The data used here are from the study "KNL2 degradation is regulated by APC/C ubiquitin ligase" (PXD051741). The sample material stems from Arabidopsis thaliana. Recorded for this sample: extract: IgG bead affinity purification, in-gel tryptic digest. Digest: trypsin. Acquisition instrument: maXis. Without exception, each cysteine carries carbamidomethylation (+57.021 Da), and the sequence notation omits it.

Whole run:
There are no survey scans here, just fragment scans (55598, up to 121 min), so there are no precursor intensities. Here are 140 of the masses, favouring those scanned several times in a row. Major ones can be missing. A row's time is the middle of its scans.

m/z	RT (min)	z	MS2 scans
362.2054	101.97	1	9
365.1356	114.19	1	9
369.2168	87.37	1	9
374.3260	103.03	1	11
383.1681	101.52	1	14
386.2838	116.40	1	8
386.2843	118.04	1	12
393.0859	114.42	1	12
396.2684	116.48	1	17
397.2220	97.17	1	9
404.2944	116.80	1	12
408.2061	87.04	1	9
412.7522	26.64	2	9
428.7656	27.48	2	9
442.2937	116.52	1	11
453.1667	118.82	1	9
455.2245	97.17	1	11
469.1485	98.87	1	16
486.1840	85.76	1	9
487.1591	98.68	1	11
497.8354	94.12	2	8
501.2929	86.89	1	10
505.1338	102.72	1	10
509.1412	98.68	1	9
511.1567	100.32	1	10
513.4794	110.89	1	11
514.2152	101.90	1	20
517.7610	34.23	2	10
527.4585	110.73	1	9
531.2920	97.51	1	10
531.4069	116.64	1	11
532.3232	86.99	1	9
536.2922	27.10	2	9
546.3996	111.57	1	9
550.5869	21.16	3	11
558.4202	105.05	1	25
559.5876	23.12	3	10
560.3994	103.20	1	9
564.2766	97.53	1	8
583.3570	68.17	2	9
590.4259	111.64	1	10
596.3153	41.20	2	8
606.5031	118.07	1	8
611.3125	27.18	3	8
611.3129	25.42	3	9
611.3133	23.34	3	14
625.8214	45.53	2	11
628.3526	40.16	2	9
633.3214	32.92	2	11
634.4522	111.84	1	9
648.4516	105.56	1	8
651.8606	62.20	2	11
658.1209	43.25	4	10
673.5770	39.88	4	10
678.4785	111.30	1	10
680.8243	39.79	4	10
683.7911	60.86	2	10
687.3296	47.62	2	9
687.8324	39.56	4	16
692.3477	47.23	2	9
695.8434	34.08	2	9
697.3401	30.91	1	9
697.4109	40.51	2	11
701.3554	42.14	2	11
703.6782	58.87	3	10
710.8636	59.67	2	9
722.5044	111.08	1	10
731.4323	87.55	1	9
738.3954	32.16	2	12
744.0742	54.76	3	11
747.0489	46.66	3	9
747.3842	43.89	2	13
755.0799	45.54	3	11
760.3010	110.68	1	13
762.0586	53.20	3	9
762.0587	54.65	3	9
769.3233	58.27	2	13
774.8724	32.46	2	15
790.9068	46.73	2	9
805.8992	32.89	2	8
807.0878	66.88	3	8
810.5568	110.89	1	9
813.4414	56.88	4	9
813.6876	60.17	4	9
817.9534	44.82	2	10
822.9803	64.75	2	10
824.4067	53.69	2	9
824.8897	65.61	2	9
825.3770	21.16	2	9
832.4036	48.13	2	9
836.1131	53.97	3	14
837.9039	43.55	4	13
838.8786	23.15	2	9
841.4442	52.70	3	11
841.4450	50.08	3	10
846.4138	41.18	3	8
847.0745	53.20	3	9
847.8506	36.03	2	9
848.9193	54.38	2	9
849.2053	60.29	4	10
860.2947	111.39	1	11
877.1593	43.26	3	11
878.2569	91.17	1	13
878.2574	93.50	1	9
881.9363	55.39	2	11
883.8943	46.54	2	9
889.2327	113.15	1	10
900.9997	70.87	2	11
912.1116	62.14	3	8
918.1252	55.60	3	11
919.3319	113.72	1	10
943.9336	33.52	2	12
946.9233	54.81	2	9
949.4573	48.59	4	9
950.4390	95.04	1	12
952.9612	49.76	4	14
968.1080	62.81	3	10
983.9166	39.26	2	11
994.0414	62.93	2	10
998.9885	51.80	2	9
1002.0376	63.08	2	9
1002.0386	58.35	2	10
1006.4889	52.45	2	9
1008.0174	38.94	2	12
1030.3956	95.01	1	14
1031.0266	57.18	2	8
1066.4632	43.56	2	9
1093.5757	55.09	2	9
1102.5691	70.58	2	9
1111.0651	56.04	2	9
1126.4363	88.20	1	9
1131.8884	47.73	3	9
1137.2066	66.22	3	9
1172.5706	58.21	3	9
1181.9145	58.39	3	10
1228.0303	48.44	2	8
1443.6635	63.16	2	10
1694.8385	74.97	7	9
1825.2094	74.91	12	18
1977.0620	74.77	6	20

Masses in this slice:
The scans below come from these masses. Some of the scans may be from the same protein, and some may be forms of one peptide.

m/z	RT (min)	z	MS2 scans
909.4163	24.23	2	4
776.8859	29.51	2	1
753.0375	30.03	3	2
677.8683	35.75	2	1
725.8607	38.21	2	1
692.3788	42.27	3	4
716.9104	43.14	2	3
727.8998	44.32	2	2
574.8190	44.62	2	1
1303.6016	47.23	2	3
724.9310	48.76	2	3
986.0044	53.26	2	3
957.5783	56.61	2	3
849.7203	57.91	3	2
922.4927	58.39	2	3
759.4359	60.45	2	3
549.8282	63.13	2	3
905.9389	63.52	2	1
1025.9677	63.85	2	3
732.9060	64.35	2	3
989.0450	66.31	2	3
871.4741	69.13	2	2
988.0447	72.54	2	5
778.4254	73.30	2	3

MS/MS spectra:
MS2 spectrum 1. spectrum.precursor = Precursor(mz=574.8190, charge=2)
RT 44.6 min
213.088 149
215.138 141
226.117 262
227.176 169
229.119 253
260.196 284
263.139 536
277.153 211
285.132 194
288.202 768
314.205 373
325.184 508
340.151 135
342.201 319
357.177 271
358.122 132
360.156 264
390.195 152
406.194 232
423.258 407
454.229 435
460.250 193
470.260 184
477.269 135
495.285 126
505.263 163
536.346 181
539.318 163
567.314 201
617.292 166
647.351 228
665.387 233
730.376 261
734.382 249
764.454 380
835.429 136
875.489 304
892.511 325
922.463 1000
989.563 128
Ranking:
- ILSTSPFDIR (prob. 0.99)
Protein: Importin subunit alpha-9 (IMPA9, F4KF65)
Fragment matches:
213.088 149 <unassigned>
215.138 141 <unassigned>
226.117 262 <unassigned>
227.176 169 <b2>
229.119 253 <unassigned>
260.196 284 <unassigned>
263.139 536 <unassigned>
277.153 211 <unassigned>
285.132 194 <unassigned>
288.202 768 <y2>
314.205 373 <b3>
325.184 508 <unassigned>
340.151 135 <unassigned>
342.201 319 <unassigned>
357.177 271 <unassigned>
358.122 132 <unassigned>
360.156 264 <internal PFD>
390.195 152 <unassigned>
406.194 232 <unassigned>
423.258 407 <unassigned>
454.229 435 <unassigned>
460.250 193 <unassigned>
470.260 184 <unassigned>
477.269 135 <unassigned>
495.285 126 <unassigned>
505.263 163 <unassigned>
536.346 181 <unassigned>
539.318 163 <unassigned>
567.314 201 <unassigned>
617.292 166 <unassigned>
647.351 228 <y5>
665.387 233 <unassigned>
730.376 261 <unassigned>
734.382 249 <y6>
764.454 380 <unassigned>
835.429 136 <y7>
875.489 304 <unassigned>
892.511 325 <unassigned>
922.463 1000 <y8>
989.563 128 <unassigned>

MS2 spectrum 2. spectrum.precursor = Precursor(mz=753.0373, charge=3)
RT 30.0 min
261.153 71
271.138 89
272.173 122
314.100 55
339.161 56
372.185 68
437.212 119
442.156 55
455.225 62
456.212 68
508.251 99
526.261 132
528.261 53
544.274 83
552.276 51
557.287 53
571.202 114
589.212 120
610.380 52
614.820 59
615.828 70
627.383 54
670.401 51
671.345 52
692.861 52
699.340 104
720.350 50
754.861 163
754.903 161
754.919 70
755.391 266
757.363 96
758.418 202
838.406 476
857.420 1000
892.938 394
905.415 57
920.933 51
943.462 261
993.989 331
Ranking:
- AAQTTAPAESTASVDADRLEPR (prob. 0.90)
Protein: Ferredoxin--nitrite reductase, chloroplastic (NIR1, Q39161)
Fragment matches:
261.153 71 <unassigned>
271.138 89 <b3>
272.173 122 <y2>
314.100 55 <unassigned>
339.161 56 <unassigned>
372.185 68 <b4>
437.212 119 <unassigned>
442.156 55 <unassigned>
455.225 62 <b5-H2O>
456.212 68 <b5-NH3>
508.251 99 <unassigned>
526.261 132 <b6-H2O>
528.261 53 <unassigned>
544.274 83 <b6>
552.276 51 <unassigned>
557.287 53 <unassigned>
571.202 114 <unassigned>
589.212 120 <unassigned>
610.380 52 <unassigned>
614.820 59 <y11++>
615.828 70 <unassigned>
627.383 54 <unassigned>
670.401 51 <y5>
671.345 52 <unassigned>
692.861 52 <unassigned>
699.340 104 <unassigned>
720.350 50 <unassigned>
754.861 163 <unassigned>
754.903 161 <unassigned>
754.919 70 <unassigned>
755.391 266 <unassigned>
757.363 96 <unassigned>
758.418 202 <unassigned>
838.406 476 <unassigned>
857.420 1000 <y16++>
892.938 394 <y17++>
905.415 57 <unassigned>
920.933 51 <unassigned>
943.462 261 <y18++>
993.989 331 <y19++>

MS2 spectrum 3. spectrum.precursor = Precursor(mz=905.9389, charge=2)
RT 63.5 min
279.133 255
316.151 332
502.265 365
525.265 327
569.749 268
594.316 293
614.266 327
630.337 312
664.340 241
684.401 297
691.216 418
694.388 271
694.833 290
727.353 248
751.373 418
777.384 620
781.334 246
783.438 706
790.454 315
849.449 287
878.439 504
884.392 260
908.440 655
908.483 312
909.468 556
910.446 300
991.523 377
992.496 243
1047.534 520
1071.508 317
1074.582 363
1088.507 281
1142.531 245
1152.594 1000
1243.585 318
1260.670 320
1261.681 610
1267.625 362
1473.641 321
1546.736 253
Ranking:
- SLDEVDPQLLEYFDK (prob. 0.70)
Protein: Iron-sulfur cluster assembly SufBD family protein ABCI8, chloroplastic (ABCI8, Q9ZS97), if the peptide is right
Fragment matches:
279.133 255 <unassigned>
316.151 332 <b3>
502.265 365 <unassigned>
525.265 327 <unassigned>
569.749 268 <unassigned>
594.316 293 <unassigned>
614.266 327 <unassigned>
630.337 312 <unassigned>
664.340 241 <unassigned>
684.401 297 <unassigned>
691.216 418 <unassigned>
694.388 271 <unassigned>
694.833 290 <unassigned>
727.353 248 <unassigned>
751.373 418 <unassigned>
777.384 620 <unassigned>
781.334 246 <unassigned>
783.438 706 <unassigned>
790.454 315 <unassigned>
849.449 287 <unassigned>
878.439 504 <unassigned>
884.392 260 <b8>
908.440 655 <unassigned>
908.483 312 <unassigned>
909.468 556 <y7-H2O>
910.446 300 <y7-NH3>
991.523 377 <unassigned>
992.496 243 <unassigned>
1047.534 520 <unassigned>
1071.508 317 <unassigned>
1074.582 363 <unassigned>
1088.507 281 <unassigned>
1142.531 245 <unassigned>
1152.594 1000 <y9>
1243.585 318 <unassigned>
1260.670 320 <unassigned>
1261.681 610 <unassigned>
1267.625 362 <y10>
1473.641 321 <unassigned>
1546.736 253 <unassigned>

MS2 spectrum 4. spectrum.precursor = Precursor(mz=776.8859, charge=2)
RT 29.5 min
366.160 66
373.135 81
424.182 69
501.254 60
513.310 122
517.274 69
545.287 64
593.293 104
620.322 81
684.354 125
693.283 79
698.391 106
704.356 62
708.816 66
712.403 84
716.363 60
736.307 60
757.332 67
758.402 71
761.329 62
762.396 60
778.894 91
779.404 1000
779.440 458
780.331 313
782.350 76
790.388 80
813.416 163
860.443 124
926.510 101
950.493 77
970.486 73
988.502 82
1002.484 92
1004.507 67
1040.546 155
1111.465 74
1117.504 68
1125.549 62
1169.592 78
Ranking:
- ANPTENLDANPQIR (prob. 0.99)
Protein: Outer membrane OMP85 family protein (F9F8.12, Q9SRL6)
Fragment matches:
366.160 66 <unassigned>
373.135 81 <unassigned>
424.182 69 <unassigned>
501.254 60 <unassigned>
513.310 122 <y4>
517.274 69 <unassigned>
545.287 64 <unassigned>
593.293 104 <unassigned>
620.322 81 <unassigned>
684.354 125 <y12++>
693.283 79 <unassigned>
698.391 106 <y6>
704.356 62 <unassigned>
708.816 66 <unassigned>
712.403 84 <unassigned>
716.363 60 <unassigned>
736.307 60 <unassigned>
757.332 67 <unassigned>
758.402 71 <unassigned>
761.329 62 <unassigned>
762.396 60 <unassigned>
778.894 91 <unassigned>
779.404 1000 <unassigned>
779.440 458 <unassigned>
780.331 313 <unassigned>
782.350 76 <unassigned>
790.388 80 <unassigned>
813.416 163 <y7>
860.443 124 <unassigned>
926.510 101 <y8>
950.493 77 <unassigned>
970.486 73 <unassigned>
988.502 82 <unassigned>
1002.484 92 <unassigned>
1004.507 67 <unassigned>
1040.546 155 <y9>
1111.465 74 <unassigned>
1117.504 68 <unassigned>
1125.549 62 <unassigned>
1169.592 78 <y10>

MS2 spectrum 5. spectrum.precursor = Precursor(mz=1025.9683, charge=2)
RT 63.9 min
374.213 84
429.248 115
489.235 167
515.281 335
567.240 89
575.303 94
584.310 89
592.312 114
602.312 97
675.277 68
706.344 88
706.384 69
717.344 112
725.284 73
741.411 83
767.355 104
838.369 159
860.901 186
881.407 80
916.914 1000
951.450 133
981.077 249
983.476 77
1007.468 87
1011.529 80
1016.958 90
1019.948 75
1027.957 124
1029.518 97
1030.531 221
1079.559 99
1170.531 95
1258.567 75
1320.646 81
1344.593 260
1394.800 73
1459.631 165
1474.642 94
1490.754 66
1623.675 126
Ranking:
- AFPLYDSSYDSVMEAIDK (prob. 0.90)
Protein: Protoporphyrinogen oxidase 2, chloroplastic/mitochondrial (PPOX2, Q8S9J1)
Fragment matches:
374.213 84 <unassigned>
429.248 115 <b4>
489.235 167 <internal PLYD>
515.281 335 <unassigned>
567.240 89 <unassigned>
575.303 94 <y5>
584.310 89 <unassigned>
592.312 114 <b5>
602.312 97 <unassigned>
675.277 68 <unassigned>
706.344 88 <y6>
706.384 69 <unassigned>
717.344 112 <unassigned>
725.284 73 <unassigned>
741.411 83 <unassigned>
767.355 104 <unassigned>
838.369 159 <unassigned>
860.901 186 <unassigned>
881.407 80 <b8>
916.914 1000 <y16++>
951.450 133 <unassigned>
981.077 249 <unassigned>
983.476 77 <unassigned>
1007.468 87 <y9>
1011.529 80 <unassigned>
1016.958 90 <precursor-H2O++>
1019.948 75 <unassigned>
1027.957 124 <unassigned>
1029.518 97 <unassigned>
1030.531 221 <unassigned>
1079.559 99 <unassigned>
1170.531 95 <y10>
1258.567 75 <unassigned>
1320.646 81 <unassigned>
1344.593 260 <y12>
1394.800 73 <unassigned>
1459.631 165 <y13>
1474.642 94 <unassigned>
1490.754 66 <unassigned>
1623.675 126 <unassigned>

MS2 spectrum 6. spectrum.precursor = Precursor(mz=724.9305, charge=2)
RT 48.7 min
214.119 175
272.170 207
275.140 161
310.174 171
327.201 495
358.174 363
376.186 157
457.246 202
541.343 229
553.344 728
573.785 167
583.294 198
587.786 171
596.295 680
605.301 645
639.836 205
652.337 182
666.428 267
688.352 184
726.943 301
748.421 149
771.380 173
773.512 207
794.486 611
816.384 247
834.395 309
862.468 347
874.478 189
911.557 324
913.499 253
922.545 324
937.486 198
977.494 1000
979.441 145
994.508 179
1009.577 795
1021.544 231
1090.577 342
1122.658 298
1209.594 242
Ranking:
- NVLLSQGALPPLAR (prob. 0.99)
Protein: Importin subunit alpha-9 (IMPA9, F4KF65)
Fragment matches:
214.119 175 <b2>
272.170 207 <unassigned>
275.140 161 <unassigned>
310.174 171 <b3-NH3>
327.201 495 <b3>
358.174 363 <unassigned>
376.186 157 <unassigned>
457.246 202 <unassigned>
541.343 229 <unassigned>
553.344 728 <y5>
573.785 167 <unassigned>
583.294 198 <unassigned>
587.786 171 <unassigned>
596.295 680 <unassigned>
605.301 645 <unassigned>
639.836 205 <unassigned>
652.337 182 <unassigned>
666.428 267 <y6>
688.352 184 <unassigned>
726.943 301 <unassigned>
748.421 149 <unassigned>
771.380 173 <unassigned>
773.512 207 <unassigned>
794.486 611 <y8>
816.384 247 <unassigned>
834.395 309 <unassigned>
862.468 347 <unassigned>
874.478 189 <unassigned>
911.557 324 <unassigned>
913.499 253 <unassigned>
922.545 324 <y9>
937.486 198 <unassigned>
977.494 1000 <unassigned>
979.441 145 <unassigned>
994.508 179 <unassigned>
1009.577 795 <y10>
1021.544 231 <unassigned>
1090.577 342 <unassigned>
1122.658 298 <y11>
1209.594 242 <unassigned>

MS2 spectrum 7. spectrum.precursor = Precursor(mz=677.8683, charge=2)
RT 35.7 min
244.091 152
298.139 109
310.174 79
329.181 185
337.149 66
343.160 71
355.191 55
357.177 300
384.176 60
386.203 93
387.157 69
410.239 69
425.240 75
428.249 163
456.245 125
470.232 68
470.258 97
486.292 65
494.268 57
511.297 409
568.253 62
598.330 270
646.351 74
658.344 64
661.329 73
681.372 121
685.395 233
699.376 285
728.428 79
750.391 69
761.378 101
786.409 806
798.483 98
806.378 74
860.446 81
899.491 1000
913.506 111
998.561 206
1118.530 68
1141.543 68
Ranking:
- GADLVLSTSPPAAR (prob. 0.99)
Protein: Small ribosomal subunit protein bS20c (AT9943_LOCUS11094, A0A7G2ELT2)
Fragment matches:
244.091 152 <b3>
298.139 109 <unassigned>
310.174 79 <unassigned>
329.181 185 <a4>
337.149 66 <unassigned>
343.160 71 <unassigned>
355.191 55 <unassigned>
357.177 300 <b4>
384.176 60 <unassigned>
386.203 93 <unassigned>
387.157 69 <unassigned>
410.239 69 <unassigned>
425.240 75 <unassigned>
428.249 163 <a5>
456.245 125 <b5>
470.232 68 <unassigned>
470.258 97 <unassigned>
486.292 65 <unassigned>
494.268 57 <y5-NH3>
511.297 409 <y5>
568.253 62 <unassigned>
598.330 270 <y6>
646.351 74 <unassigned>
658.344 64 <unassigned>
661.329 73 <unassigned>
681.372 121 <y7-H2O>
685.395 233 <unassigned>
699.376 285 <y7>
728.428 79 <unassigned>
750.391 69 <unassigned>
761.378 101 <unassigned>
786.409 806 <y8>
798.483 98 <unassigned>
806.378 74 <unassigned>
860.446 81 <unassigned>
899.491 1000 <y9>
913.506 111 <unassigned>
998.561 206 <y10>
1118.530 68 <unassigned>
1141.543 68 <unassigned>

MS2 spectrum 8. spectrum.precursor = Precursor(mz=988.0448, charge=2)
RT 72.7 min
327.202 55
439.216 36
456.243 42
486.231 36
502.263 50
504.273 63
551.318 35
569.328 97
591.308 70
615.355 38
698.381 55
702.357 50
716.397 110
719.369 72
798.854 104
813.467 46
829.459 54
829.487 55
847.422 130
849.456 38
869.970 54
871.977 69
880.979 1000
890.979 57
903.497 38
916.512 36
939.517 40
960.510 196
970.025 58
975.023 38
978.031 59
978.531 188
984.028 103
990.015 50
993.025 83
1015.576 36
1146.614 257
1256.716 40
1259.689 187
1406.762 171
Ranking:
- LTPSGLFLSVLQQSSEIR (prob. 0.99)
Protein: Small ribosomal subunit protein bS20c (AT9943_LOCUS11094, A0A7G2ELT2)
Fragment matches:
327.202 55 <unassigned>
439.216 36 <unassigned>
456.243 42 <b5>
486.231 36 <unassigned>
502.263 50 <internal PSGLF>
504.273 63 <y4>
551.318 35 <b6-H2O>
569.328 97 <b6>
591.308 70 <y5>
615.355 38 <unassigned>
698.381 55 <b7-H2O>
702.357 50 <unassigned>
716.397 110 <b7>
719.369 72 <y6>
798.854 104 <unassigned>
813.467 46 <unassigned>
829.459 54 <unassigned>
829.487 55 <b8>
847.422 130 <y7>
849.456 38 <unassigned>
869.970 54 <unassigned>
871.977 69 <y16-H2O++>
880.979 1000 <y16++>
890.979 57 <unassigned>
903.497 38 <unassigned>
916.512 36 <b9>
939.517 40 <unassigned>
960.510 196 <y8>
970.025 58 <unassigned>
975.023 38 <unassigned>
978.031 59 <unassigned>
978.531 188 <unassigned>
984.028 103 <unassigned>
990.015 50 <unassigned>
993.025 83 <unassigned>
1015.576 36 <b10>
1146.614 257 <y10>
1256.716 40 <b12>
1259.689 187 <y11>
1406.762 171 <y12>

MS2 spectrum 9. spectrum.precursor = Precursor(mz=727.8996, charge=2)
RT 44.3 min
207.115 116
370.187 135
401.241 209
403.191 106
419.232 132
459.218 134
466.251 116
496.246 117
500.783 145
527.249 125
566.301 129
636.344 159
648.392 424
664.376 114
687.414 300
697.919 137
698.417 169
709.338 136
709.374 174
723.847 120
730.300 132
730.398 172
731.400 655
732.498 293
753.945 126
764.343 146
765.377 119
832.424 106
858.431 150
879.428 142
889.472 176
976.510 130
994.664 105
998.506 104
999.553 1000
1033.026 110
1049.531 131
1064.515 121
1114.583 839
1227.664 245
Ranking:
- NLIDPSQAAAVSIR (prob. 0.90)
Protein: Outer membrane OMP85 family protein (F9F8.12, Q9SRL6)
Fragment matches:
207.115 116 <unassigned>
370.187 135 <unassigned>
401.241 209 <unassigned>
403.191 106 <unassigned>
419.232 132 <unassigned>
459.218 134 <unassigned>
466.251 116 <unassigned>
496.246 117 <unassigned>
500.783 145 <unassigned>
527.249 125 <unassigned>
566.301 129 <unassigned>
636.344 159 <unassigned>
648.392 424 <unassigned>
664.376 114 <unassigned>
687.414 300 <y7>
697.919 137 <unassigned>
698.417 169 <unassigned>
709.338 136 <unassigned>
709.374 174 <unassigned>
723.847 120 <unassigned>
730.300 132 <unassigned>
730.398 172 <unassigned>
731.400 655 <unassigned>
732.498 293 <unassigned>
753.945 126 <unassigned>
764.343 146 <unassigned>
765.377 119 <unassigned>
832.424 106 <unassigned>
858.431 150 <unassigned>
879.428 142 <unassigned>
889.472 176 <unassigned>
976.510 130 <unassigned>
994.664 105 <unassigned>
998.506 104 <unassigned>
999.553 1000 <y10>
1033.026 110 <unassigned>
1049.531 131 <unassigned>
1064.515 121 <unassigned>
1114.583 839 <y11>
1227.664 245 <y12>

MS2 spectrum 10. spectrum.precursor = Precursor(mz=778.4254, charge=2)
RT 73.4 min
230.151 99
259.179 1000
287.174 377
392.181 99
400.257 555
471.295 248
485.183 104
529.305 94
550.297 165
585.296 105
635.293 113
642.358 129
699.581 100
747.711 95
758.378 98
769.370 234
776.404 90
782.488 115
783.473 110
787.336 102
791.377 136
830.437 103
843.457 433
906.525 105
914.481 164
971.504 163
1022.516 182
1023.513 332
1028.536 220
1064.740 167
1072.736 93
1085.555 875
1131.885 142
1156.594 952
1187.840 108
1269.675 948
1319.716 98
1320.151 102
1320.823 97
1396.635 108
Ranking:
- (+26)-FLIAGGGAPEIELSR (prob. 0.85)
Protein: T-complex protein 1 subunit delta (CCT4, Q9LV21)
Fragment matches:
230.151 99 <unassigned>
259.179 1000 <a2>
287.174 377 <b2>
392.181 99 <unassigned>
400.257 555 <b3>
471.295 248 <b4>
485.183 104 <unassigned>
529.305 94 <unassigned>
550.297 165 <unassigned>
585.296 105 <unassigned>
635.293 113 <unassigned>
642.358 129 <b7>
699.581 100 <unassigned>
747.711 95 <unassigned>
758.378 98 <unassigned>
769.370 234 <unassigned>
776.404 90 <unassigned>
782.488 115 <unassigned>
783.473 110 <unassigned>
787.336 102 <unassigned>
791.377 136 <unassigned>
830.437 103 <unassigned>
843.457 433 <y7>
906.525 105 <unassigned>
914.481 164 <y8>
971.504 163 <y9>
1022.516 182 <unassigned>
1023.513 332 <unassigned>
1028.536 220 <y10>
1064.740 167 <unassigned>
1072.736 93 <unassigned>
1085.555 875 <y11>
1131.885 142 <unassigned>
1156.594 952 <y12>
1187.840 108 <unassigned>
1269.675 948 <y13>
1319.716 98 <unassigned>
1320.151 102 <unassigned>
1320.823 97 <unassigned>
1396.635 108 <unassigned>

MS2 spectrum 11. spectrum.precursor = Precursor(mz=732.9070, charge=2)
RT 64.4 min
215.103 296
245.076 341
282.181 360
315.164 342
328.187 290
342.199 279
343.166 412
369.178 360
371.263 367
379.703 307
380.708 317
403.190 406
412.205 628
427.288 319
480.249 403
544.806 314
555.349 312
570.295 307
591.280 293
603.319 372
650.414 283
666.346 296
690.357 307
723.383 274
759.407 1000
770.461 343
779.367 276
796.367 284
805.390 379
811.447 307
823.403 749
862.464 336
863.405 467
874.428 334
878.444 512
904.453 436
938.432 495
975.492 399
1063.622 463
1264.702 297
Ranking:
- SLNSPLLAVEFFK (prob. 0.90)
Protein: Pentatricopeptide repeat-containing protein At1g51965, mitochondrial (At1g51965, Q9ZU27)
Fragment matches:
215.103 296 <unassigned>
245.076 341 <unassigned>
282.181 360 <unassigned>
315.164 342 <b3>
328.187 290 <unassigned>
342.199 279 <unassigned>
343.166 412 <unassigned>
369.178 360 <unassigned>
371.263 367 <unassigned>
379.703 307 <unassigned>
380.708 317 <unassigned>
403.190 406 <unassigned>
412.205 628 <unassigned>
427.288 319 <unassigned>
480.249 403 <unassigned>
544.806 314 <unassigned>
555.349 312 <unassigned>
570.295 307 <y4>
591.280 293 <unassigned>
603.319 372 <unassigned>
650.414 283 <unassigned>
666.346 296 <unassigned>
690.357 307 <unassigned>
723.383 274 <y6-NH3>
759.407 1000 <unassigned>
770.461 343 <unassigned>
779.367 276 <unassigned>
796.367 284 <unassigned>
805.390 379 <unassigned>
811.447 307 <unassigned>
823.403 749 <unassigned>
862.464 336 <unassigned>
863.405 467 <unassigned>
874.428 334 <unassigned>
878.444 512 <unassigned>
904.453 436 <unassigned>
938.432 495 <unassigned>
975.492 399 <unassigned>
1063.622 463 <y9>
1264.702 297 <y11>

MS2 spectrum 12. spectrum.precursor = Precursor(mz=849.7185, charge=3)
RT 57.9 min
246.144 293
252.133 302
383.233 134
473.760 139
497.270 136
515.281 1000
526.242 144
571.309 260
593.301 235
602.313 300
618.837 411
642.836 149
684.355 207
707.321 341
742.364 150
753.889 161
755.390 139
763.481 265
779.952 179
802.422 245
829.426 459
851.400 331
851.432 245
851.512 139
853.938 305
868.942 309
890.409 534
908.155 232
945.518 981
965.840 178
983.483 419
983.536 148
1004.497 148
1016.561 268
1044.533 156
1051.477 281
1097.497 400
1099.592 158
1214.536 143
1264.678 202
Ranking:
- NLGHTGEDNLYAQMIDEAEGLEK (prob. 0.60)
Protein: Importin subunit alpha-3 (IMPA3, O04294), if the peptide is right
Fragment matches:
246.144 293 <unassigned>
252.133 302 <unassigned>
383.233 134 <unassigned>
473.760 139 <unassigned>
497.270 136 <unassigned>
515.281 1000 <unassigned>
526.242 144 <b10++>
571.309 260 <unassigned>
593.301 235 <unassigned>
602.313 300 <unassigned>
618.837 411 <unassigned>
642.836 149 <unassigned>
684.355 207 <unassigned>
707.321 341 <b13++>
742.364 150 <unassigned>
753.889 161 <unassigned>
755.390 139 <unassigned>
763.481 265 <unassigned>
779.952 179 <unassigned>
802.422 245 <unassigned>
829.426 459 <unassigned>
851.400 331 <unassigned>
851.432 245 <unassigned>
851.512 139 <unassigned>
853.938 305 <unassigned>
868.942 309 <unassigned>
890.409 534 <y8>
908.155 232 <unassigned>
945.518 981 <unassigned>
965.840 178 <unassigned>
983.483 419 <unassigned>
983.536 148 <unassigned>
1004.497 148 <unassigned>
1016.561 268 <unassigned>
1044.533 156 <unassigned>
1051.477 281 <b10>
1097.497 400 <unassigned>
1099.592 158 <unassigned>
1214.536 143 <b11>
1264.678 202 <unassigned>

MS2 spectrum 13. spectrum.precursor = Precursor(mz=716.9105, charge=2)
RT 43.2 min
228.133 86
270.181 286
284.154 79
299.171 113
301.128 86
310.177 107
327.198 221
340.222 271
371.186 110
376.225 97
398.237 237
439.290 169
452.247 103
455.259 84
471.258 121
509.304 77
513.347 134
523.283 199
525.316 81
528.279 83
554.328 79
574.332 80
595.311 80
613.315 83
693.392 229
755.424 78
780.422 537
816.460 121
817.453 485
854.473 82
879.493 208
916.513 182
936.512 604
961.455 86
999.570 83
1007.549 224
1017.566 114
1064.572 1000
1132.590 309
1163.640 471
Ranking:
- VAVVGAGVSGLAAAYK (prob. 0.99)
Protein: Protoporphyrinogen oxidase 2, chloroplastic/mitochondrial (PPOX2, Q8S9J1)
Fragment matches:
228.133 86 <internal VGA>
270.181 286 <b3>
284.154 79 <unassigned>
299.171 113 <unassigned>
301.128 86 <unassigned>
310.177 107 <y2>
327.198 221 <unassigned>
340.222 271 <unassigned>
371.186 110 <unassigned>
376.225 97 <unassigned>
398.237 237 <unassigned>
439.290 169 <unassigned>
452.247 103 <y4>
455.259 84 <unassigned>
471.258 121 <unassigned>
509.304 77 <unassigned>
513.347 134 <unassigned>
523.283 199 <y5>
525.316 81 <unassigned>
528.279 83 <unassigned>
554.328 79 <b7>
574.332 80 <unassigned>
595.311 80 <unassigned>
613.315 83 <unassigned>
693.392 229 <y7>
755.424 78 <unassigned>
780.422 537 <y8>
816.460 121 <unassigned>
817.453 485 <unassigned>
854.473 82 <unassigned>
879.493 208 <y9>
916.513 182 <unassigned>
936.512 604 <y10>
961.455 86 <unassigned>
999.570 83 <unassigned>
1007.549 224 <y11>
1017.566 114 <unassigned>
1064.572 1000 <y12>
1132.590 309 <unassigned>
1163.640 471 <y13>

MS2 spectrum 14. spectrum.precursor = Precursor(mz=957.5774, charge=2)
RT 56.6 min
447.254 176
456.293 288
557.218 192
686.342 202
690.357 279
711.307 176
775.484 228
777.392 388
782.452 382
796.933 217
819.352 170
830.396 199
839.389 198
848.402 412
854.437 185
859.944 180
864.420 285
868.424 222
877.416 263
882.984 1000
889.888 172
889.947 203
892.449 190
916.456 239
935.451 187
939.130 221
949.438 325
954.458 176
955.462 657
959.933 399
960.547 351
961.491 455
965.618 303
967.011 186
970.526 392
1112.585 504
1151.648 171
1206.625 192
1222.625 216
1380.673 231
Ranking:
- LIQLLGHSSPSVLIPALR (prob. 0.60)
Protein: Importin subunit alpha-3 (IMPA3, O04294), if the peptide is right
Fragment matches:
447.254 176 <unassigned>
456.293 288 <y4>
557.218 192 <unassigned>
686.342 202 <unassigned>
690.357 279 <unassigned>
711.307 176 <unassigned>
775.484 228 <b7>
777.392 388 <unassigned>
782.452 382 <unassigned>
796.933 217 <unassigned>
819.352 170 <unassigned>
830.396 199 <unassigned>
839.389 198 <unassigned>
848.402 412 <unassigned>
854.437 185 <unassigned>
859.944 180 <unassigned>
864.420 285 <unassigned>
868.424 222 <unassigned>
877.416 263 <unassigned>
882.984 1000 <unassigned>
889.888 172 <unassigned>
889.947 203 <unassigned>
892.449 190 <unassigned>
916.456 239 <unassigned>
935.451 187 <unassigned>
939.130 221 <unassigned>
949.438 325 <unassigned>
954.458 176 <unassigned>
955.462 657 <unassigned>
959.933 399 <unassigned>
960.547 351 <unassigned>
961.491 455 <unassigned>
965.618 303 <y9>
967.011 186 <unassigned>
970.526 392 <unassigned>
1112.585 504 <unassigned>
1151.648 171 <unassigned>
1206.625 192 <unassigned>
1222.625 216 <unassigned>
1380.673 231 <unassigned>

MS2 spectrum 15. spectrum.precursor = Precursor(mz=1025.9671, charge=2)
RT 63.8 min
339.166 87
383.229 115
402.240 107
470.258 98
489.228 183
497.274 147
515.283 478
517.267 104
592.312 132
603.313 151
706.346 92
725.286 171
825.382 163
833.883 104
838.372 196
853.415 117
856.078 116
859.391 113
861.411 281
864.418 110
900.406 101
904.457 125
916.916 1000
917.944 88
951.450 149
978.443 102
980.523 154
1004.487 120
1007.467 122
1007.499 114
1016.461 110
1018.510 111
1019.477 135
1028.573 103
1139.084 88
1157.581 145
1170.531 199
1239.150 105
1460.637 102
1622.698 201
The same precursor as scan 5 and at about the same time. Shared peaks include scan 5's b5, y6, y9, y10 and y16++.
Ranking:
- AFPLYDSSYDSVMEAIDK (prob. 0.90)
Protein: Protoporphyrinogen oxidase 2, chloroplastic/mitochondrial (PPOX2, Q8S9J1)
Fragment matches:
339.166 87 <unassigned>
383.229 115 <unassigned>
402.240 107 <unassigned>
470.258 98 <unassigned>
489.228 183 <unassigned>
497.274 147 <unassigned>
515.283 478 <unassigned>
517.267 104 <unassigned>
592.312 132 <b5>
603.313 151 <unassigned>
706.346 92 <y6>
725.286 171 <unassigned>
825.382 163 <unassigned>
833.883 104 <unassigned>
838.372 196 <unassigned>
853.415 117 <unassigned>
856.078 116 <unassigned>
859.391 113 <y15-H2O++>
861.411 281 <unassigned>
864.418 110 <unassigned>
900.406 101 <unassigned>
904.457 125 <unassigned>
916.916 1000 <y16++>
917.944 88 <unassigned>
951.450 149 <unassigned>
978.443 102 <unassigned>
980.523 154 <unassigned>
1004.487 120 <unassigned>
1007.467 122 <y9>
1007.499 114 <unassigned>
1016.461 110 <unassigned>
1018.510 111 <unassigned>
1019.477 135 <unassigned>
1028.573 103 <unassigned>
1139.084 88 <unassigned>
1157.581 145 <unassigned>
1170.531 199 <y10>
1239.150 105 <unassigned>
1460.637 102 <unassigned>
1622.698 201 <y14>

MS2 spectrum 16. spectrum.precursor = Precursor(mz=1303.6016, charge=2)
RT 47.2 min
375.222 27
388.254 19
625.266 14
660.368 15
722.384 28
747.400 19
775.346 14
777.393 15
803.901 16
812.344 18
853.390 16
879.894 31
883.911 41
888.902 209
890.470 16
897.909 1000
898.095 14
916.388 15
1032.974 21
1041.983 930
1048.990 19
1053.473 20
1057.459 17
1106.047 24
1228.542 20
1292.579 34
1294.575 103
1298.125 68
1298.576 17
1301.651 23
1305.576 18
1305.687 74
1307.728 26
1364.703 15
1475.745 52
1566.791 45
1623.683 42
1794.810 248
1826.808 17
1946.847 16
Ranking:
- FTSSMAFGSATGQTEQDLSSANQLK (prob. 0.60)
Protein: Importin subunit alpha-3 (IMPA3, O04294), if the peptide is right
Fragment matches:
375.222 27 <unassigned>
388.254 19 <y3>
625.266 14 <b6>
660.368 15 <y6>
722.384 28 <unassigned>
747.400 19 <y7>
775.346 14 <unassigned>
777.393 15 <unassigned>
803.901 16 <unassigned>
812.344 18 <unassigned>
853.390 16 <unassigned>
879.894 31 <unassigned>
883.911 41 <unassigned>
888.902 209 <unassigned>
890.470 16 <unassigned>
897.909 1000 <unassigned>
898.095 14 <unassigned>
916.388 15 <b9>
1032.974 21 <unassigned>
1041.983 930 <unassigned>
1048.990 19 <unassigned>
1053.473 20 <unassigned>
1057.459 17 <unassigned>
1106.047 24 <unassigned>
1228.542 20 <unassigned>
1292.579 34 <unassigned>
1294.575 103 <unassigned>
1298.125 68 <unassigned>
1298.576 17 <unassigned>
1301.651 23 <unassigned>
1305.576 18 <unassigned>
1305.687 74 <unassigned>
1307.728 26 <unassigned>
1364.703 15 <unassigned>
1475.745 52 <unassigned>
1566.791 45 <unassigned>
1623.683 42 <unassigned>
1794.810 248 <unassigned>
1826.808 17 <unassigned>
1946.847 16 <b19>

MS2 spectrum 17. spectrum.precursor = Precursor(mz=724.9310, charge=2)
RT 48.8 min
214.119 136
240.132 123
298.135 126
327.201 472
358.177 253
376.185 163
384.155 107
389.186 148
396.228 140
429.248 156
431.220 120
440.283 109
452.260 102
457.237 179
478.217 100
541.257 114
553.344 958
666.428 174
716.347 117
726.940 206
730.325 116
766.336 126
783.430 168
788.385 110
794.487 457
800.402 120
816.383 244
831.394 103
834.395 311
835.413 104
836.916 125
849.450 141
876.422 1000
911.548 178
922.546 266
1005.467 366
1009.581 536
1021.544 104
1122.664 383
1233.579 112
The same precursor as scan 6 and at about the same time. Shared peaks include that scan's b2, b3, y5, y6, y8, y9, y10 and y11.
Ranking:
- NVLLSQGALPPLAR (prob. 0.99)
Protein: Importin subunit alpha-9 (IMPA9, F4KF65)
Fragment matches:
214.119 136 <b2>
240.132 123 <unassigned>
298.135 126 <unassigned>
327.201 472 <b3>
358.177 253 <unassigned>
376.185 163 <unassigned>
384.155 107 <unassigned>
389.186 148 <unassigned>
396.228 140 <unassigned>
429.248 156 <unassigned>
431.220 120 <unassigned>
440.283 109 <b4>
452.260 102 <unassigned>
457.237 179 <unassigned>
478.217 100 <unassigned>
541.257 114 <unassigned>
553.344 958 <y5>
666.428 174 <y6>
716.347 117 <unassigned>
726.940 206 <unassigned>
730.325 116 <unassigned>
766.336 126 <unassigned>
783.430 168 <b8>
788.385 110 <unassigned>
794.487 457 <y8>
800.402 120 <unassigned>
816.383 244 <unassigned>
831.394 103 <unassigned>
834.395 311 <unassigned>
835.413 104 <unassigned>
836.916 125 <unassigned>
849.450 141 <unassigned>
876.422 1000 <unassigned>
911.548 178 <unassigned>
922.546 266 <y9>
1005.467 366 <unassigned>
1009.581 536 <y10>
1021.544 104 <unassigned>
1122.664 383 <y11>
1233.579 112 <unassigned>

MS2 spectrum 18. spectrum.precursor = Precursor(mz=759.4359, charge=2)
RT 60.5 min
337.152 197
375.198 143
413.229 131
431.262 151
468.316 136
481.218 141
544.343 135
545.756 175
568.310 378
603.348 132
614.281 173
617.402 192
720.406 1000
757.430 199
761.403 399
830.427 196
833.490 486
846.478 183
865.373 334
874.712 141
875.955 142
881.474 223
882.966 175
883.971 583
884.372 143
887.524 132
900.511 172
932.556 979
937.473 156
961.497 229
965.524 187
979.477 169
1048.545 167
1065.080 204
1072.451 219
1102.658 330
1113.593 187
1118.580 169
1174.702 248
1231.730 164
Ranking:
- TSVGAGIVLPTSLFR (prob. 0.90)
Protein: Outer membrane OMP85 family protein (F9F8.12, Q9SRL6)
Fragment matches:
337.152 197 <unassigned>
375.198 143 <unassigned>
413.229 131 <unassigned>
431.262 151 <unassigned>
468.316 136 <unassigned>
481.218 141 <unassigned>
544.343 135 <unassigned>
545.756 175 <unassigned>
568.310 378 <b7-H2O>
603.348 132 <unassigned>
614.281 173 <unassigned>
617.402 192 <unassigned>
720.406 1000 <y6>
757.430 199 <unassigned>
761.403 399 <unassigned>
830.427 196 <unassigned>
833.490 486 <y7>
846.478 183 <unassigned>
865.373 334 <unassigned>
874.712 141 <unassigned>
875.955 142 <unassigned>
881.474 223 <unassigned>
882.966 175 <unassigned>
883.971 583 <unassigned>
884.372 143 <unassigned>
887.524 132 <unassigned>
900.511 172 <unassigned>
932.556 979 <y8>
937.473 156 <unassigned>
961.497 229 <unassigned>
965.524 187 <unassigned>
979.477 169 <unassigned>
1048.545 167 <unassigned>
1065.080 204 <unassigned>
1072.451 219 <unassigned>
1102.658 330 <y10>
1113.593 187 <unassigned>
1118.580 169 <unassigned>
1174.702 248 <unassigned>
1231.730 164 <unassigned>

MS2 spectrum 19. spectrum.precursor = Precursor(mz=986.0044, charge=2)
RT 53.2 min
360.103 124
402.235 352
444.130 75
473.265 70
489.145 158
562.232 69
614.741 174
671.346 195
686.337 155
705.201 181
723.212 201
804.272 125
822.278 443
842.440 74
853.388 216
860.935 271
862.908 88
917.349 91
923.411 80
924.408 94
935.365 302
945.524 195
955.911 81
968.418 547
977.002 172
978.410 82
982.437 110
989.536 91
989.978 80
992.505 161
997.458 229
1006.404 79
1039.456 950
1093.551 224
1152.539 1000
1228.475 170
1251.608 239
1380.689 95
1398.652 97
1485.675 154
Ranking:
- IFTTQSSLTSADFGLPGTK (prob. 0.60)
Protein: Galactose oxidase/kelch repeat superfamily protein (AXX17_At2g33070, A0A178VRJ0), if the peptide is right
Fragment matches:
360.103 124 <unassigned>
402.235 352 <y4>
444.130 75 <unassigned>
473.265 70 <unassigned>
489.145 158 <unassigned>
562.232 69 <unassigned>
614.741 174 <unassigned>
671.346 195 <unassigned>
686.337 155 <unassigned>
705.201 181 <unassigned>
723.212 201 <unassigned>
804.272 125 <unassigned>
822.278 443 <unassigned>
842.440 74 <unassigned>
853.388 216 <unassigned>
860.935 271 <unassigned>
862.908 88 <unassigned>
917.349 91 <unassigned>
923.411 80 <unassigned>
924.408 94 <unassigned>
935.365 302 <unassigned>
945.524 195 <unassigned>
955.911 81 <unassigned>
968.418 547 <unassigned>
977.002 172 <precursor-H2O++>
978.410 82 <unassigned>
982.437 110 <unassigned>
989.536 91 <unassigned>
989.978 80 <unassigned>
992.505 161 <y10>
997.458 229 <unassigned>
1006.404 79 <unassigned>
1039.456 950 <unassigned>
1093.551 224 <y11>
1152.539 1000 <unassigned>
1228.475 170 <unassigned>
1251.608 239 <unassigned>
1380.689 95 <y14>
1398.652 97 <unassigned>
1485.675 154 <unassigned>

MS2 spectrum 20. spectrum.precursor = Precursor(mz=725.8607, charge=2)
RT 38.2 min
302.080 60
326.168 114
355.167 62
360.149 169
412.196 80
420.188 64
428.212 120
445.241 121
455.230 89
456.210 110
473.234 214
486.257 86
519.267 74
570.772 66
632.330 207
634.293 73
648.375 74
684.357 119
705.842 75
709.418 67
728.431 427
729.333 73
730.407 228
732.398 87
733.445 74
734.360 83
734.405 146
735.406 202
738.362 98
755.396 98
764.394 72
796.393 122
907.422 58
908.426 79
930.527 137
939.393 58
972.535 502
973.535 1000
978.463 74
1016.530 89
Ranking:
- GQDGYSIVDLQQK (prob. 0.60)
Protein: Galactose oxidase/kelch repeat superfamily protein (AXX17_At2g33070, A0A178VRJ0), if the peptide is right
Fragment matches:
302.080 60 <unassigned>
326.168 114 <unassigned>
355.167 62 <unassigned>
360.149 169 <unassigned>
412.196 80 <unassigned>
420.188 64 <unassigned>
428.212 120 <unassigned>
445.241 121 <unassigned>
455.230 89 <unassigned>
456.210 110 <unassigned>
473.234 214 <unassigned>
486.257 86 <unassigned>
519.267 74 <unassigned>
570.772 66 <unassigned>
632.330 207 <unassigned>
634.293 73 <unassigned>
648.375 74 <unassigned>
684.357 119 <unassigned>
705.842 75 <unassigned>
709.418 67 <unassigned>
728.431 427 <unassigned>
729.333 73 <unassigned>
730.407 228 <y6>
732.398 87 <unassigned>
733.445 74 <unassigned>
734.360 83 <unassigned>
734.405 146 <unassigned>
735.406 202 <unassigned>
738.362 98 <unassigned>
755.396 98 <unassigned>
764.394 72 <unassigned>
796.393 122 <unassigned>
907.422 58 <unassigned>
908.426 79 <unassigned>
930.527 137 <y8>
939.393 58 <unassigned>
972.535 502 <unassigned>
973.535 1000 <unassigned>
978.463 74 <unassigned>
1016.530 89 <unassigned>

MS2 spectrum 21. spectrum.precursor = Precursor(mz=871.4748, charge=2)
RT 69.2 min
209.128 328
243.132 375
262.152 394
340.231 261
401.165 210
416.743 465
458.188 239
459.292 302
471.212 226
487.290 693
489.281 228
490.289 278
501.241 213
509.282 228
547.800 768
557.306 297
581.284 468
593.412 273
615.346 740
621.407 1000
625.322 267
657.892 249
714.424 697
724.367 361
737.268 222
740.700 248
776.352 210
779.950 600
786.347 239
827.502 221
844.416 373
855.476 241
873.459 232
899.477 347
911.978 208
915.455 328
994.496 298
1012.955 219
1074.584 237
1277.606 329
Ranking:
- (+26)-VTLFLNLANDPTIER (prob. 0.40)
Protein: V-type proton ATPase subunit B2 (VHA-B2, Q9SZN1) (or a close relative), if the peptide is right
Fragment matches:
209.128 328 <b2-H2O>
243.132 375 <unassigned>
262.152 394 <unassigned>
340.231 261 <unassigned>
401.165 210 <unassigned>
416.743 465 <unassigned>
458.188 239 <unassigned>
459.292 302 <unassigned>
471.212 226 <unassigned>
487.290 693 <b4>
489.281 228 <unassigned>
490.289 278 <unassigned>
501.241 213 <unassigned>
509.282 228 <unassigned>
547.800 768 <unassigned>
557.306 297 <unassigned>
581.284 468 <unassigned>
593.412 273 <unassigned>
615.346 740 <y5>
621.407 1000 <unassigned>
625.322 267 <unassigned>
657.892 249 <unassigned>
714.424 697 <b6>
724.367 361 <unassigned>
737.268 222 <unassigned>
740.700 248 <unassigned>
776.352 210 <unassigned>
779.950 600 <unassigned>
786.347 239 <unassigned>
827.502 221 <b7>
844.416 373 <y7>
855.476 241 <unassigned>
873.459 232 <unassigned>
899.477 347 <unassigned>
911.978 208 <unassigned>
915.455 328 <y8>
994.496 298 <unassigned>
1012.955 219 <unassigned>
1074.584 237 <unassigned>
1277.606 329 <unassigned>

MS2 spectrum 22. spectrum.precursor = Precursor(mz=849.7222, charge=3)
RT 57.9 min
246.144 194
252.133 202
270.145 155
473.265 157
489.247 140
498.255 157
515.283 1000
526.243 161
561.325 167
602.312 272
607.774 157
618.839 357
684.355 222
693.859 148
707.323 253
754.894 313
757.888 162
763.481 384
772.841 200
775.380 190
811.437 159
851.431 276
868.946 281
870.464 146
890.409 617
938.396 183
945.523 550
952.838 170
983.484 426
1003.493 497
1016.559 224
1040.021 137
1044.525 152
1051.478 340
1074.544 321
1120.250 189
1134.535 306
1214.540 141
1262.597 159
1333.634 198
Ranking:
- NLGHTGEDNLYAQMIDEAEGLEK (prob. 0.90)
Protein: Importin subunit alpha-3 (IMPA3, O04294)
Fragment matches:
246.144 194 <unassigned>
252.133 202 <unassigned>
270.145 155 <unassigned>
473.265 157 <unassigned>
489.247 140 <unassigned>
498.255 157 <unassigned>
515.283 1000 <unassigned>
526.243 161 <b10++>
561.325 167 <unassigned>
602.312 272 <unassigned>
607.774 157 <b11++>
618.839 357 <unassigned>
684.355 222 <unassigned>
693.859 148 <unassigned>
707.323 253 <b13++>
754.894 313 <unassigned>
757.888 162 <unassigned>
763.481 384 <unassigned>
772.841 200 <b14++>
775.380 190 <y7>
811.437 159 <unassigned>
851.431 276 <unassigned>
868.946 281 <unassigned>
870.464 146 <unassigned>
890.409 617 <y8>
938.396 183 <b9>
945.523 550 <unassigned>
952.838 170 <unassigned>
983.484 426 <unassigned>
1003.493 497 <y9>
1016.559 224 <unassigned>
1040.021 137 <unassigned>
1044.525 152 <unassigned>
1051.478 340 <b10>
1074.544 321 <unassigned>
1120.250 189 <unassigned>
1134.535 306 <y10>
1214.540 141 <b11>
1262.597 159 <y11>
1333.634 198 <y12>

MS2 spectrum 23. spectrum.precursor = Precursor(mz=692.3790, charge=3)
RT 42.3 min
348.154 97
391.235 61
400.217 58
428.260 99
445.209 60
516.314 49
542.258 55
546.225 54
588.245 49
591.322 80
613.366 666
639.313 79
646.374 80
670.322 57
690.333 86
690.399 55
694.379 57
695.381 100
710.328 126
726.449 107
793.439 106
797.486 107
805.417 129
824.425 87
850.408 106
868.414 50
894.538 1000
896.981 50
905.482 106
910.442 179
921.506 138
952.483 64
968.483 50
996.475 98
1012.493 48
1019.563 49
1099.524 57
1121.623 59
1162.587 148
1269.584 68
Ranking:
- GKPPPAFEQTQPALPVLER (prob. 0.99)
Protein: Importin subunit alpha-3 (IMPA3, O04294)
Fragment matches:
348.154 97 <internal AFE>
391.235 61 <unassigned>
400.217 58 <y3-NH3>
428.260 99 <unassigned>
445.209 60 <internal PAFE>
516.314 49 <y4>
542.258 55 <internal PPAFE>
546.225 54 <unassigned>
588.245 49 <unassigned>
591.322 80 <unassigned>
613.366 666 <y5>
639.313 79 <internal PPPAFE>
646.374 80 <unassigned>
670.322 57 <internal PPAFEQ>
690.333 86 <unassigned>
690.399 55 <unassigned>
694.379 57 <unassigned>
695.381 100 <b7>
710.328 126 <unassigned>
726.449 107 <y6>
793.439 106 <unassigned>
797.486 107 <y7>
805.417 129 <unassigned>
824.425 87 <b8>
850.408 106 <unassigned>
868.414 50 <unassigned>
894.538 1000 <y8>
896.981 50 <y16++>
905.482 106 <unassigned>
910.442 179 <unassigned>
921.506 138 <unassigned>
952.483 64 <b9>
968.483 50 <unassigned>
996.475 98 <unassigned>
1012.493 48 <unassigned>
1019.563 49 <unassigned>
1099.524 57 <unassigned>
1121.623 59 <unassigned>
1162.587 148 <unassigned>
1269.584 68 <unassigned>

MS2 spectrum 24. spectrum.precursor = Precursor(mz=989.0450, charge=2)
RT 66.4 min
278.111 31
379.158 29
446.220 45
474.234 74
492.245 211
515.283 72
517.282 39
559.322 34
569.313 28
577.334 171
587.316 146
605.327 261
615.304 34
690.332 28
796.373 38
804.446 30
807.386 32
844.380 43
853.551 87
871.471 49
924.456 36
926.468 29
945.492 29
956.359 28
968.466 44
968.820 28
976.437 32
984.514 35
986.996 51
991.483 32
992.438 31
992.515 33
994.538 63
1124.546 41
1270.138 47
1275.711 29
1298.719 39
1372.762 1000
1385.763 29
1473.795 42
Ranking:
- YGASLIPQYMPVLQVGLK (prob. 0.90)
Protein: Small ribosomal subunit protein bS20c (AT9943_LOCUS11094, A0A7G2ELT2)
Fragment matches:
278.111 31 <unassigned>
379.158 29 <b4>
446.220 45 <unassigned>
474.234 74 <b5-H2O>
492.245 211 <b5>
515.283 72 <unassigned>
517.282 39 <unassigned>
559.322 34 <unassigned>
569.313 28 <unassigned>
577.334 171 <a6>
587.316 146 <b6-H2O>
605.327 261 <b6>
615.304 34 <unassigned>
690.332 28 <unassigned>
796.373 38 <unassigned>
804.446 30 <unassigned>
807.386 32 <unassigned>
844.380 43 <unassigned>
853.551 87 <y8>
871.471 49 <unassigned>
924.456 36 <unassigned>
926.468 29 <unassigned>
945.492 29 <unassigned>
956.359 28 <unassigned>
968.466 44 <unassigned>
968.820 28 <unassigned>
976.437 32 <unassigned>
984.514 35 <unassigned>
986.996 51 <unassigned>
991.483 32 <unassigned>
992.438 31 <unassigned>
992.515 33 <unassigned>
994.538 63 <unassigned>
1124.546 41 <b10>
1270.138 47 <unassigned>
1275.711 29 <y11>
1298.719 39 <unassigned>
1372.762 1000 <y12>
1385.763 29 <unassigned>
1473.795 42 <unassigned>

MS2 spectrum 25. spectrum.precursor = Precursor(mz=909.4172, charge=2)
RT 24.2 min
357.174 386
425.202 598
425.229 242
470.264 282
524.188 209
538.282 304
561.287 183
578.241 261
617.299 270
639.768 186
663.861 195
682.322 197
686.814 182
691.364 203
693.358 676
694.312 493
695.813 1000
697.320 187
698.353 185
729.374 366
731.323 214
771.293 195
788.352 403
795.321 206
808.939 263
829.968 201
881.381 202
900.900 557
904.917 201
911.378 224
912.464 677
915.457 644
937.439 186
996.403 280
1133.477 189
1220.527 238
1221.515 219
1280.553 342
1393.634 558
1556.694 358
Ranking:
- IENLQSHDNNDIYDK (prob. 0.99)
Protein: Importin subunit alpha-3 (IMPA3, O04294)
Fragment matches:
357.174 386 <b3>
425.202 598 <y3>
425.229 242 <unassigned>
470.264 282 <b4>
524.188 209 <unassigned>
538.282 304 <y4>
561.287 183 <unassigned>
578.241 261 <unassigned>
617.299 270 <unassigned>
639.768 186 <unassigned>
663.861 195 <unassigned>
682.322 197 <unassigned>
686.814 182 <unassigned>
691.364 203 <unassigned>
693.358 676 <unassigned>
694.312 493 <unassigned>
695.813 1000 <unassigned>
697.320 187 <b12++>
698.353 185 <unassigned>
729.374 366 <unassigned>
731.323 214 <y12++>
771.293 195 <unassigned>
788.352 403 <y13++>
795.321 206 <unassigned>
808.939 263 <unassigned>
829.968 201 <unassigned>
881.381 202 <unassigned>
900.900 557 <precursor-NH3++>
904.917 201 <unassigned>
911.378 224 <unassigned>
912.464 677 <unassigned>
915.457 644 <unassigned>
937.439 186 <b8>
996.403 280 <unassigned>
1133.477 189 <y9>
1220.527 238 <y10>
1221.515 219 <unassigned>
1280.553 342 <b11>
1393.634 558 <b12>
1556.694 358 <b13>

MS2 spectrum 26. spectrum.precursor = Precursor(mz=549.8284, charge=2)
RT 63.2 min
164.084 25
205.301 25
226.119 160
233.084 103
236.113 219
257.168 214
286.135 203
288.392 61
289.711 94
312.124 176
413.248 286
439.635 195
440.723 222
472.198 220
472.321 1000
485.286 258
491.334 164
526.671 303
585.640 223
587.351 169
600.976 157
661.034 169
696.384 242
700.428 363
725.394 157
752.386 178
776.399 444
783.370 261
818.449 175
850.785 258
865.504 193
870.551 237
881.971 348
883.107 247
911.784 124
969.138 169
Ranking:
- IDGILDAILR (prob. 0.99)
Protein: Importin subunit alpha-9 (IMPA9, F4KF65)
Fragment matches:
164.084 25 <unassigned>
205.301 25 <unassigned>
226.119 160 <unassigned>
233.084 103 <unassigned>
236.113 219 <unassigned>
257.168 214 <unassigned>
286.135 203 <b3>
288.392 61 <unassigned>
289.711 94 <unassigned>
312.124 176 <unassigned>
413.248 286 <unassigned>
439.635 195 <unassigned>
440.723 222 <unassigned>
472.198 220 <unassigned>
472.321 1000 <y4>
485.286 258 <unassigned>
491.334 164 <unassigned>
526.671 303 <unassigned>
585.640 223 <unassigned>
587.351 169 <y5>
600.976 157 <unassigned>
661.034 169 <unassigned>
696.384 242 <unassigned>
700.428 363 <y6>
725.394 157 <unassigned>
752.386 178 <unassigned>
776.399 444 <unassigned>
783.370 261 <unassigned>
818.449 175 <unassigned>
850.785 258 <unassigned>
865.504 193 <unassigned>
870.551 237 <y8>
881.971 348 <unassigned>
883.107 247 <unassigned>
911.784 124 <unassigned>
969.138 169 <unassigned>

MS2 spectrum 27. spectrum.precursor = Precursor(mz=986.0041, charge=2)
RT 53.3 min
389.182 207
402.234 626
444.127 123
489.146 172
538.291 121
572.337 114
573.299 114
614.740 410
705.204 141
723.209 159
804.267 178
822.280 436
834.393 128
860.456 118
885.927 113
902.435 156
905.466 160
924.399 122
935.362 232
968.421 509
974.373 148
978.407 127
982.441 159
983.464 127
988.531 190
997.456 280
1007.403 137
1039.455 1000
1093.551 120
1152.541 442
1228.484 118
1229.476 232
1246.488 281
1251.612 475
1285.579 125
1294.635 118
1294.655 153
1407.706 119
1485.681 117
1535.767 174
Ranking:
- IFTTQSSLTSADFGLPGTK (prob. 0.60)
Protein: Galactose oxidase/kelch repeat superfamily protein (AXX17_At2g33070, A0A178VRJ0), if the peptide is right
Fragment matches:
389.182 207 <unassigned>
402.234 626 <y4>
444.127 123 <unassigned>
489.146 172 <unassigned>
538.291 121 <unassigned>
572.337 114 <y6>
573.299 114 <b5-H2O>
614.740 410 <unassigned>
705.204 141 <unassigned>
723.209 159 <unassigned>
804.267 178 <unassigned>
822.280 436 <unassigned>
834.393 128 <unassigned>
860.456 118 <b8-H2O>
885.927 113 <unassigned>
902.435 156 <unassigned>
905.466 160 <y9>
924.399 122 <unassigned>
935.362 232 <unassigned>
968.421 509 <unassigned>
974.373 148 <unassigned>
978.407 127 <unassigned>
982.441 159 <unassigned>
983.464 127 <unassigned>
988.531 190 <unassigned>
997.456 280 <unassigned>
1007.403 137 <unassigned>
1039.455 1000 <unassigned>
1093.551 120 <y11>
1152.541 442 <unassigned>
1228.484 118 <unassigned>
1229.476 232 <unassigned>
1246.488 281 <unassigned>
1251.612 475 <unassigned>
1285.579 125 <unassigned>
1294.635 118 <unassigned>
1294.655 153 <unassigned>
1407.706 119 <unassigned>
1485.681 117 <unassigned>
1535.767 174 <unassigned>

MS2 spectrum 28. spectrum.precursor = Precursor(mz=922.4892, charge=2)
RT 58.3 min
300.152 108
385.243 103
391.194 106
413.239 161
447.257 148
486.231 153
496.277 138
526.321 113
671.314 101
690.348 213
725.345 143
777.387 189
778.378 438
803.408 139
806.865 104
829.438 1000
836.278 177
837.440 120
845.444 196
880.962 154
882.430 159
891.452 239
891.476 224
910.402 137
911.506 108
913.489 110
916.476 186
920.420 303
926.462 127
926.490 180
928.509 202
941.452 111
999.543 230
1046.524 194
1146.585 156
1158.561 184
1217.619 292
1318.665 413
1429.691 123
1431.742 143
Ranking:
- AIDILTAM(ox)AVPVELTDR (prob. 0.99)
Protein: T-complex protein 1 subunit delta (CCT4, Q9LV21)
Fragment matches:
300.152 108 <b3>
385.243 103 <a4>
391.194 106 <y3>
413.239 161 <b4>
447.257 148 <unassigned>
486.231 153 <unassigned>
496.277 138 <unassigned>
526.321 113 <b5>
671.314 101 <unassigned>
690.348 213 <unassigned>
725.345 143 <unassigned>
777.387 189 <unassigned>
778.378 438 <unassigned>
803.408 139 <unassigned>
806.865 104 <unassigned>
829.438 1000 <y7>
836.278 177 <unassigned>
837.440 120 <unassigned>
845.444 196 <b8>
880.962 154 <unassigned>
882.430 159 <unassigned>
891.452 239 <unassigned>
891.476 224 <unassigned>
910.402 137 <unassigned>
911.506 108 <unassigned>
913.489 110 <precursor-H2O++>
916.476 186 <b9>
920.420 303 <unassigned>
926.462 127 <unassigned>
926.490 180 <unassigned>
928.509 202 <y8>
941.452 111 <unassigned>
999.543 230 <y9>
1046.524 194 <unassigned>
1146.585 156 <y10>
1158.561 184 <unassigned>
1217.619 292 <y11>
1318.665 413 <y12>
1429.691 123 <unassigned>
1431.742 143 <y13>

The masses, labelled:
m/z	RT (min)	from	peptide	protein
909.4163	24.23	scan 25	IENLQSHDNNDIYDK	IMPA3
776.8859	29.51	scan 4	ANPTENLDANPQIR	F9F8.12
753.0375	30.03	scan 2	AAQTTAPAESTASVDADRLEPR	NIR1
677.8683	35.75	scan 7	GADLVLSTSPPAAR	Small ribosomal subunit protein bS20c (A0A7G2ELT2)
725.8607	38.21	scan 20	GQDGYSIVDLQQK (uncertain)	Galactose oxidase/kelch repeat superfamily protein (A0A178VRJ0), if the peptide is right
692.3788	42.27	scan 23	GKPPPAFEQTQPALPVLER	IMPA3
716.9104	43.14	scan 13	VAVVGAGVSGLAAAYK	PPOX2
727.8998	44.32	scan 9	NLIDPSQAAAVSIR	F9F8.12
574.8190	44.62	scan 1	ILSTSPFDIR	IMPA9
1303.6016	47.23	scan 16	FTSSMAFGSATGQTEQDLSSANQLK (uncertain)	IMPA3, if the peptide is right
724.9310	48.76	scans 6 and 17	NVLLSQGALPPLAR	IMPA9
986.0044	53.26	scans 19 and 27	IFTTQSSLTSADFGLPGTK (uncertain)	Galactose oxidase/kelch repeat superfamily protein (A0A178VRJ0), if the peptide is right
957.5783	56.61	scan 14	LIQLLGHSSPSVLIPALR (uncertain)	IMPA3, if the peptide is right
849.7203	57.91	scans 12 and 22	NLGHTGEDNLYAQMIDEAEGLEK	IMPA3
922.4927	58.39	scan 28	AIDILTAM(ox)AVPVELTDR	CCT4
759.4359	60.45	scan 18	TSVGAGIVLPTSLFR	F9F8.12
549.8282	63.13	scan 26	IDGILDAILR	IMPA9
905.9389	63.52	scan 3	SLDEVDPQLLEYFDK (uncertain)	ABCI8, if the peptide is right
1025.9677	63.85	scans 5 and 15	AFPLYDSSYDSVMEAIDK	PPOX2
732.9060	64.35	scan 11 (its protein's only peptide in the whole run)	SLNSPLLAVEFFK	At1g51965 (rests on one peptide)
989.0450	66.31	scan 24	YGASLIPQYMPVLQVGLK	Small ribosomal subunit protein bS20c (A0A7G2ELT2)
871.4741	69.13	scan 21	(+26)-VTLFLNLANDPTIER (only a guess)	VHA-B2 (or a close relative), if the peptide is right
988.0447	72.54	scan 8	LTPSGLFLSVLQQSSEIR	Small ribosomal subunit protein bS20c (A0A7G2ELT2)
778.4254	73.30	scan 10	(+26)-FLIAGGGAPEIELSR	CCT4

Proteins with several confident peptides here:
- Scans 1, 6, 17 and 26: 3 peptides of Importin subunit alpha-9 (IMPA9, F4KF65). These scans cover residues 204-217, 252-261 and 395-404 of its 519 residues.
- Scans 4, 9 and 18: 3 peptides of Outer membrane OMP85 family protein (F9F8.12, Q9SRL6). These scans cover residues 2-15, 266-279 and 477-491 of its 520 residues.
- Scans 5, 13 and 15: 2 peptides of Protoporphyrinogen oxidase 2, chloroplastic/mitochondrial (PPOX2, Q8S9J1). These scans cover residues 19-34 and 440-457 of its 508 residues.
- Scans 7, 8 and 24: 3 peptides of Small ribosomal subunit protein bS20c (AT9943_LOCUS11094, A0A7G2ELT2). These scans cover residues 388-405, 650-663 and 722-739 of its 1037 residues.
- Scans 10 and 28: 2 peptides of T-complex protein 1 subunit delta (CCT4, Q9LV21). These scans cover residues 140-156 and 417-431 of its 536 residues.
- Scans 22, 23 and 25: 3 peptides of Importin subunit alpha-3 (IMPA3, O04294). These scans cover residues 234-252 and 451-488 of its 531 residues. Scans 12, 14 and 16 may belong here too.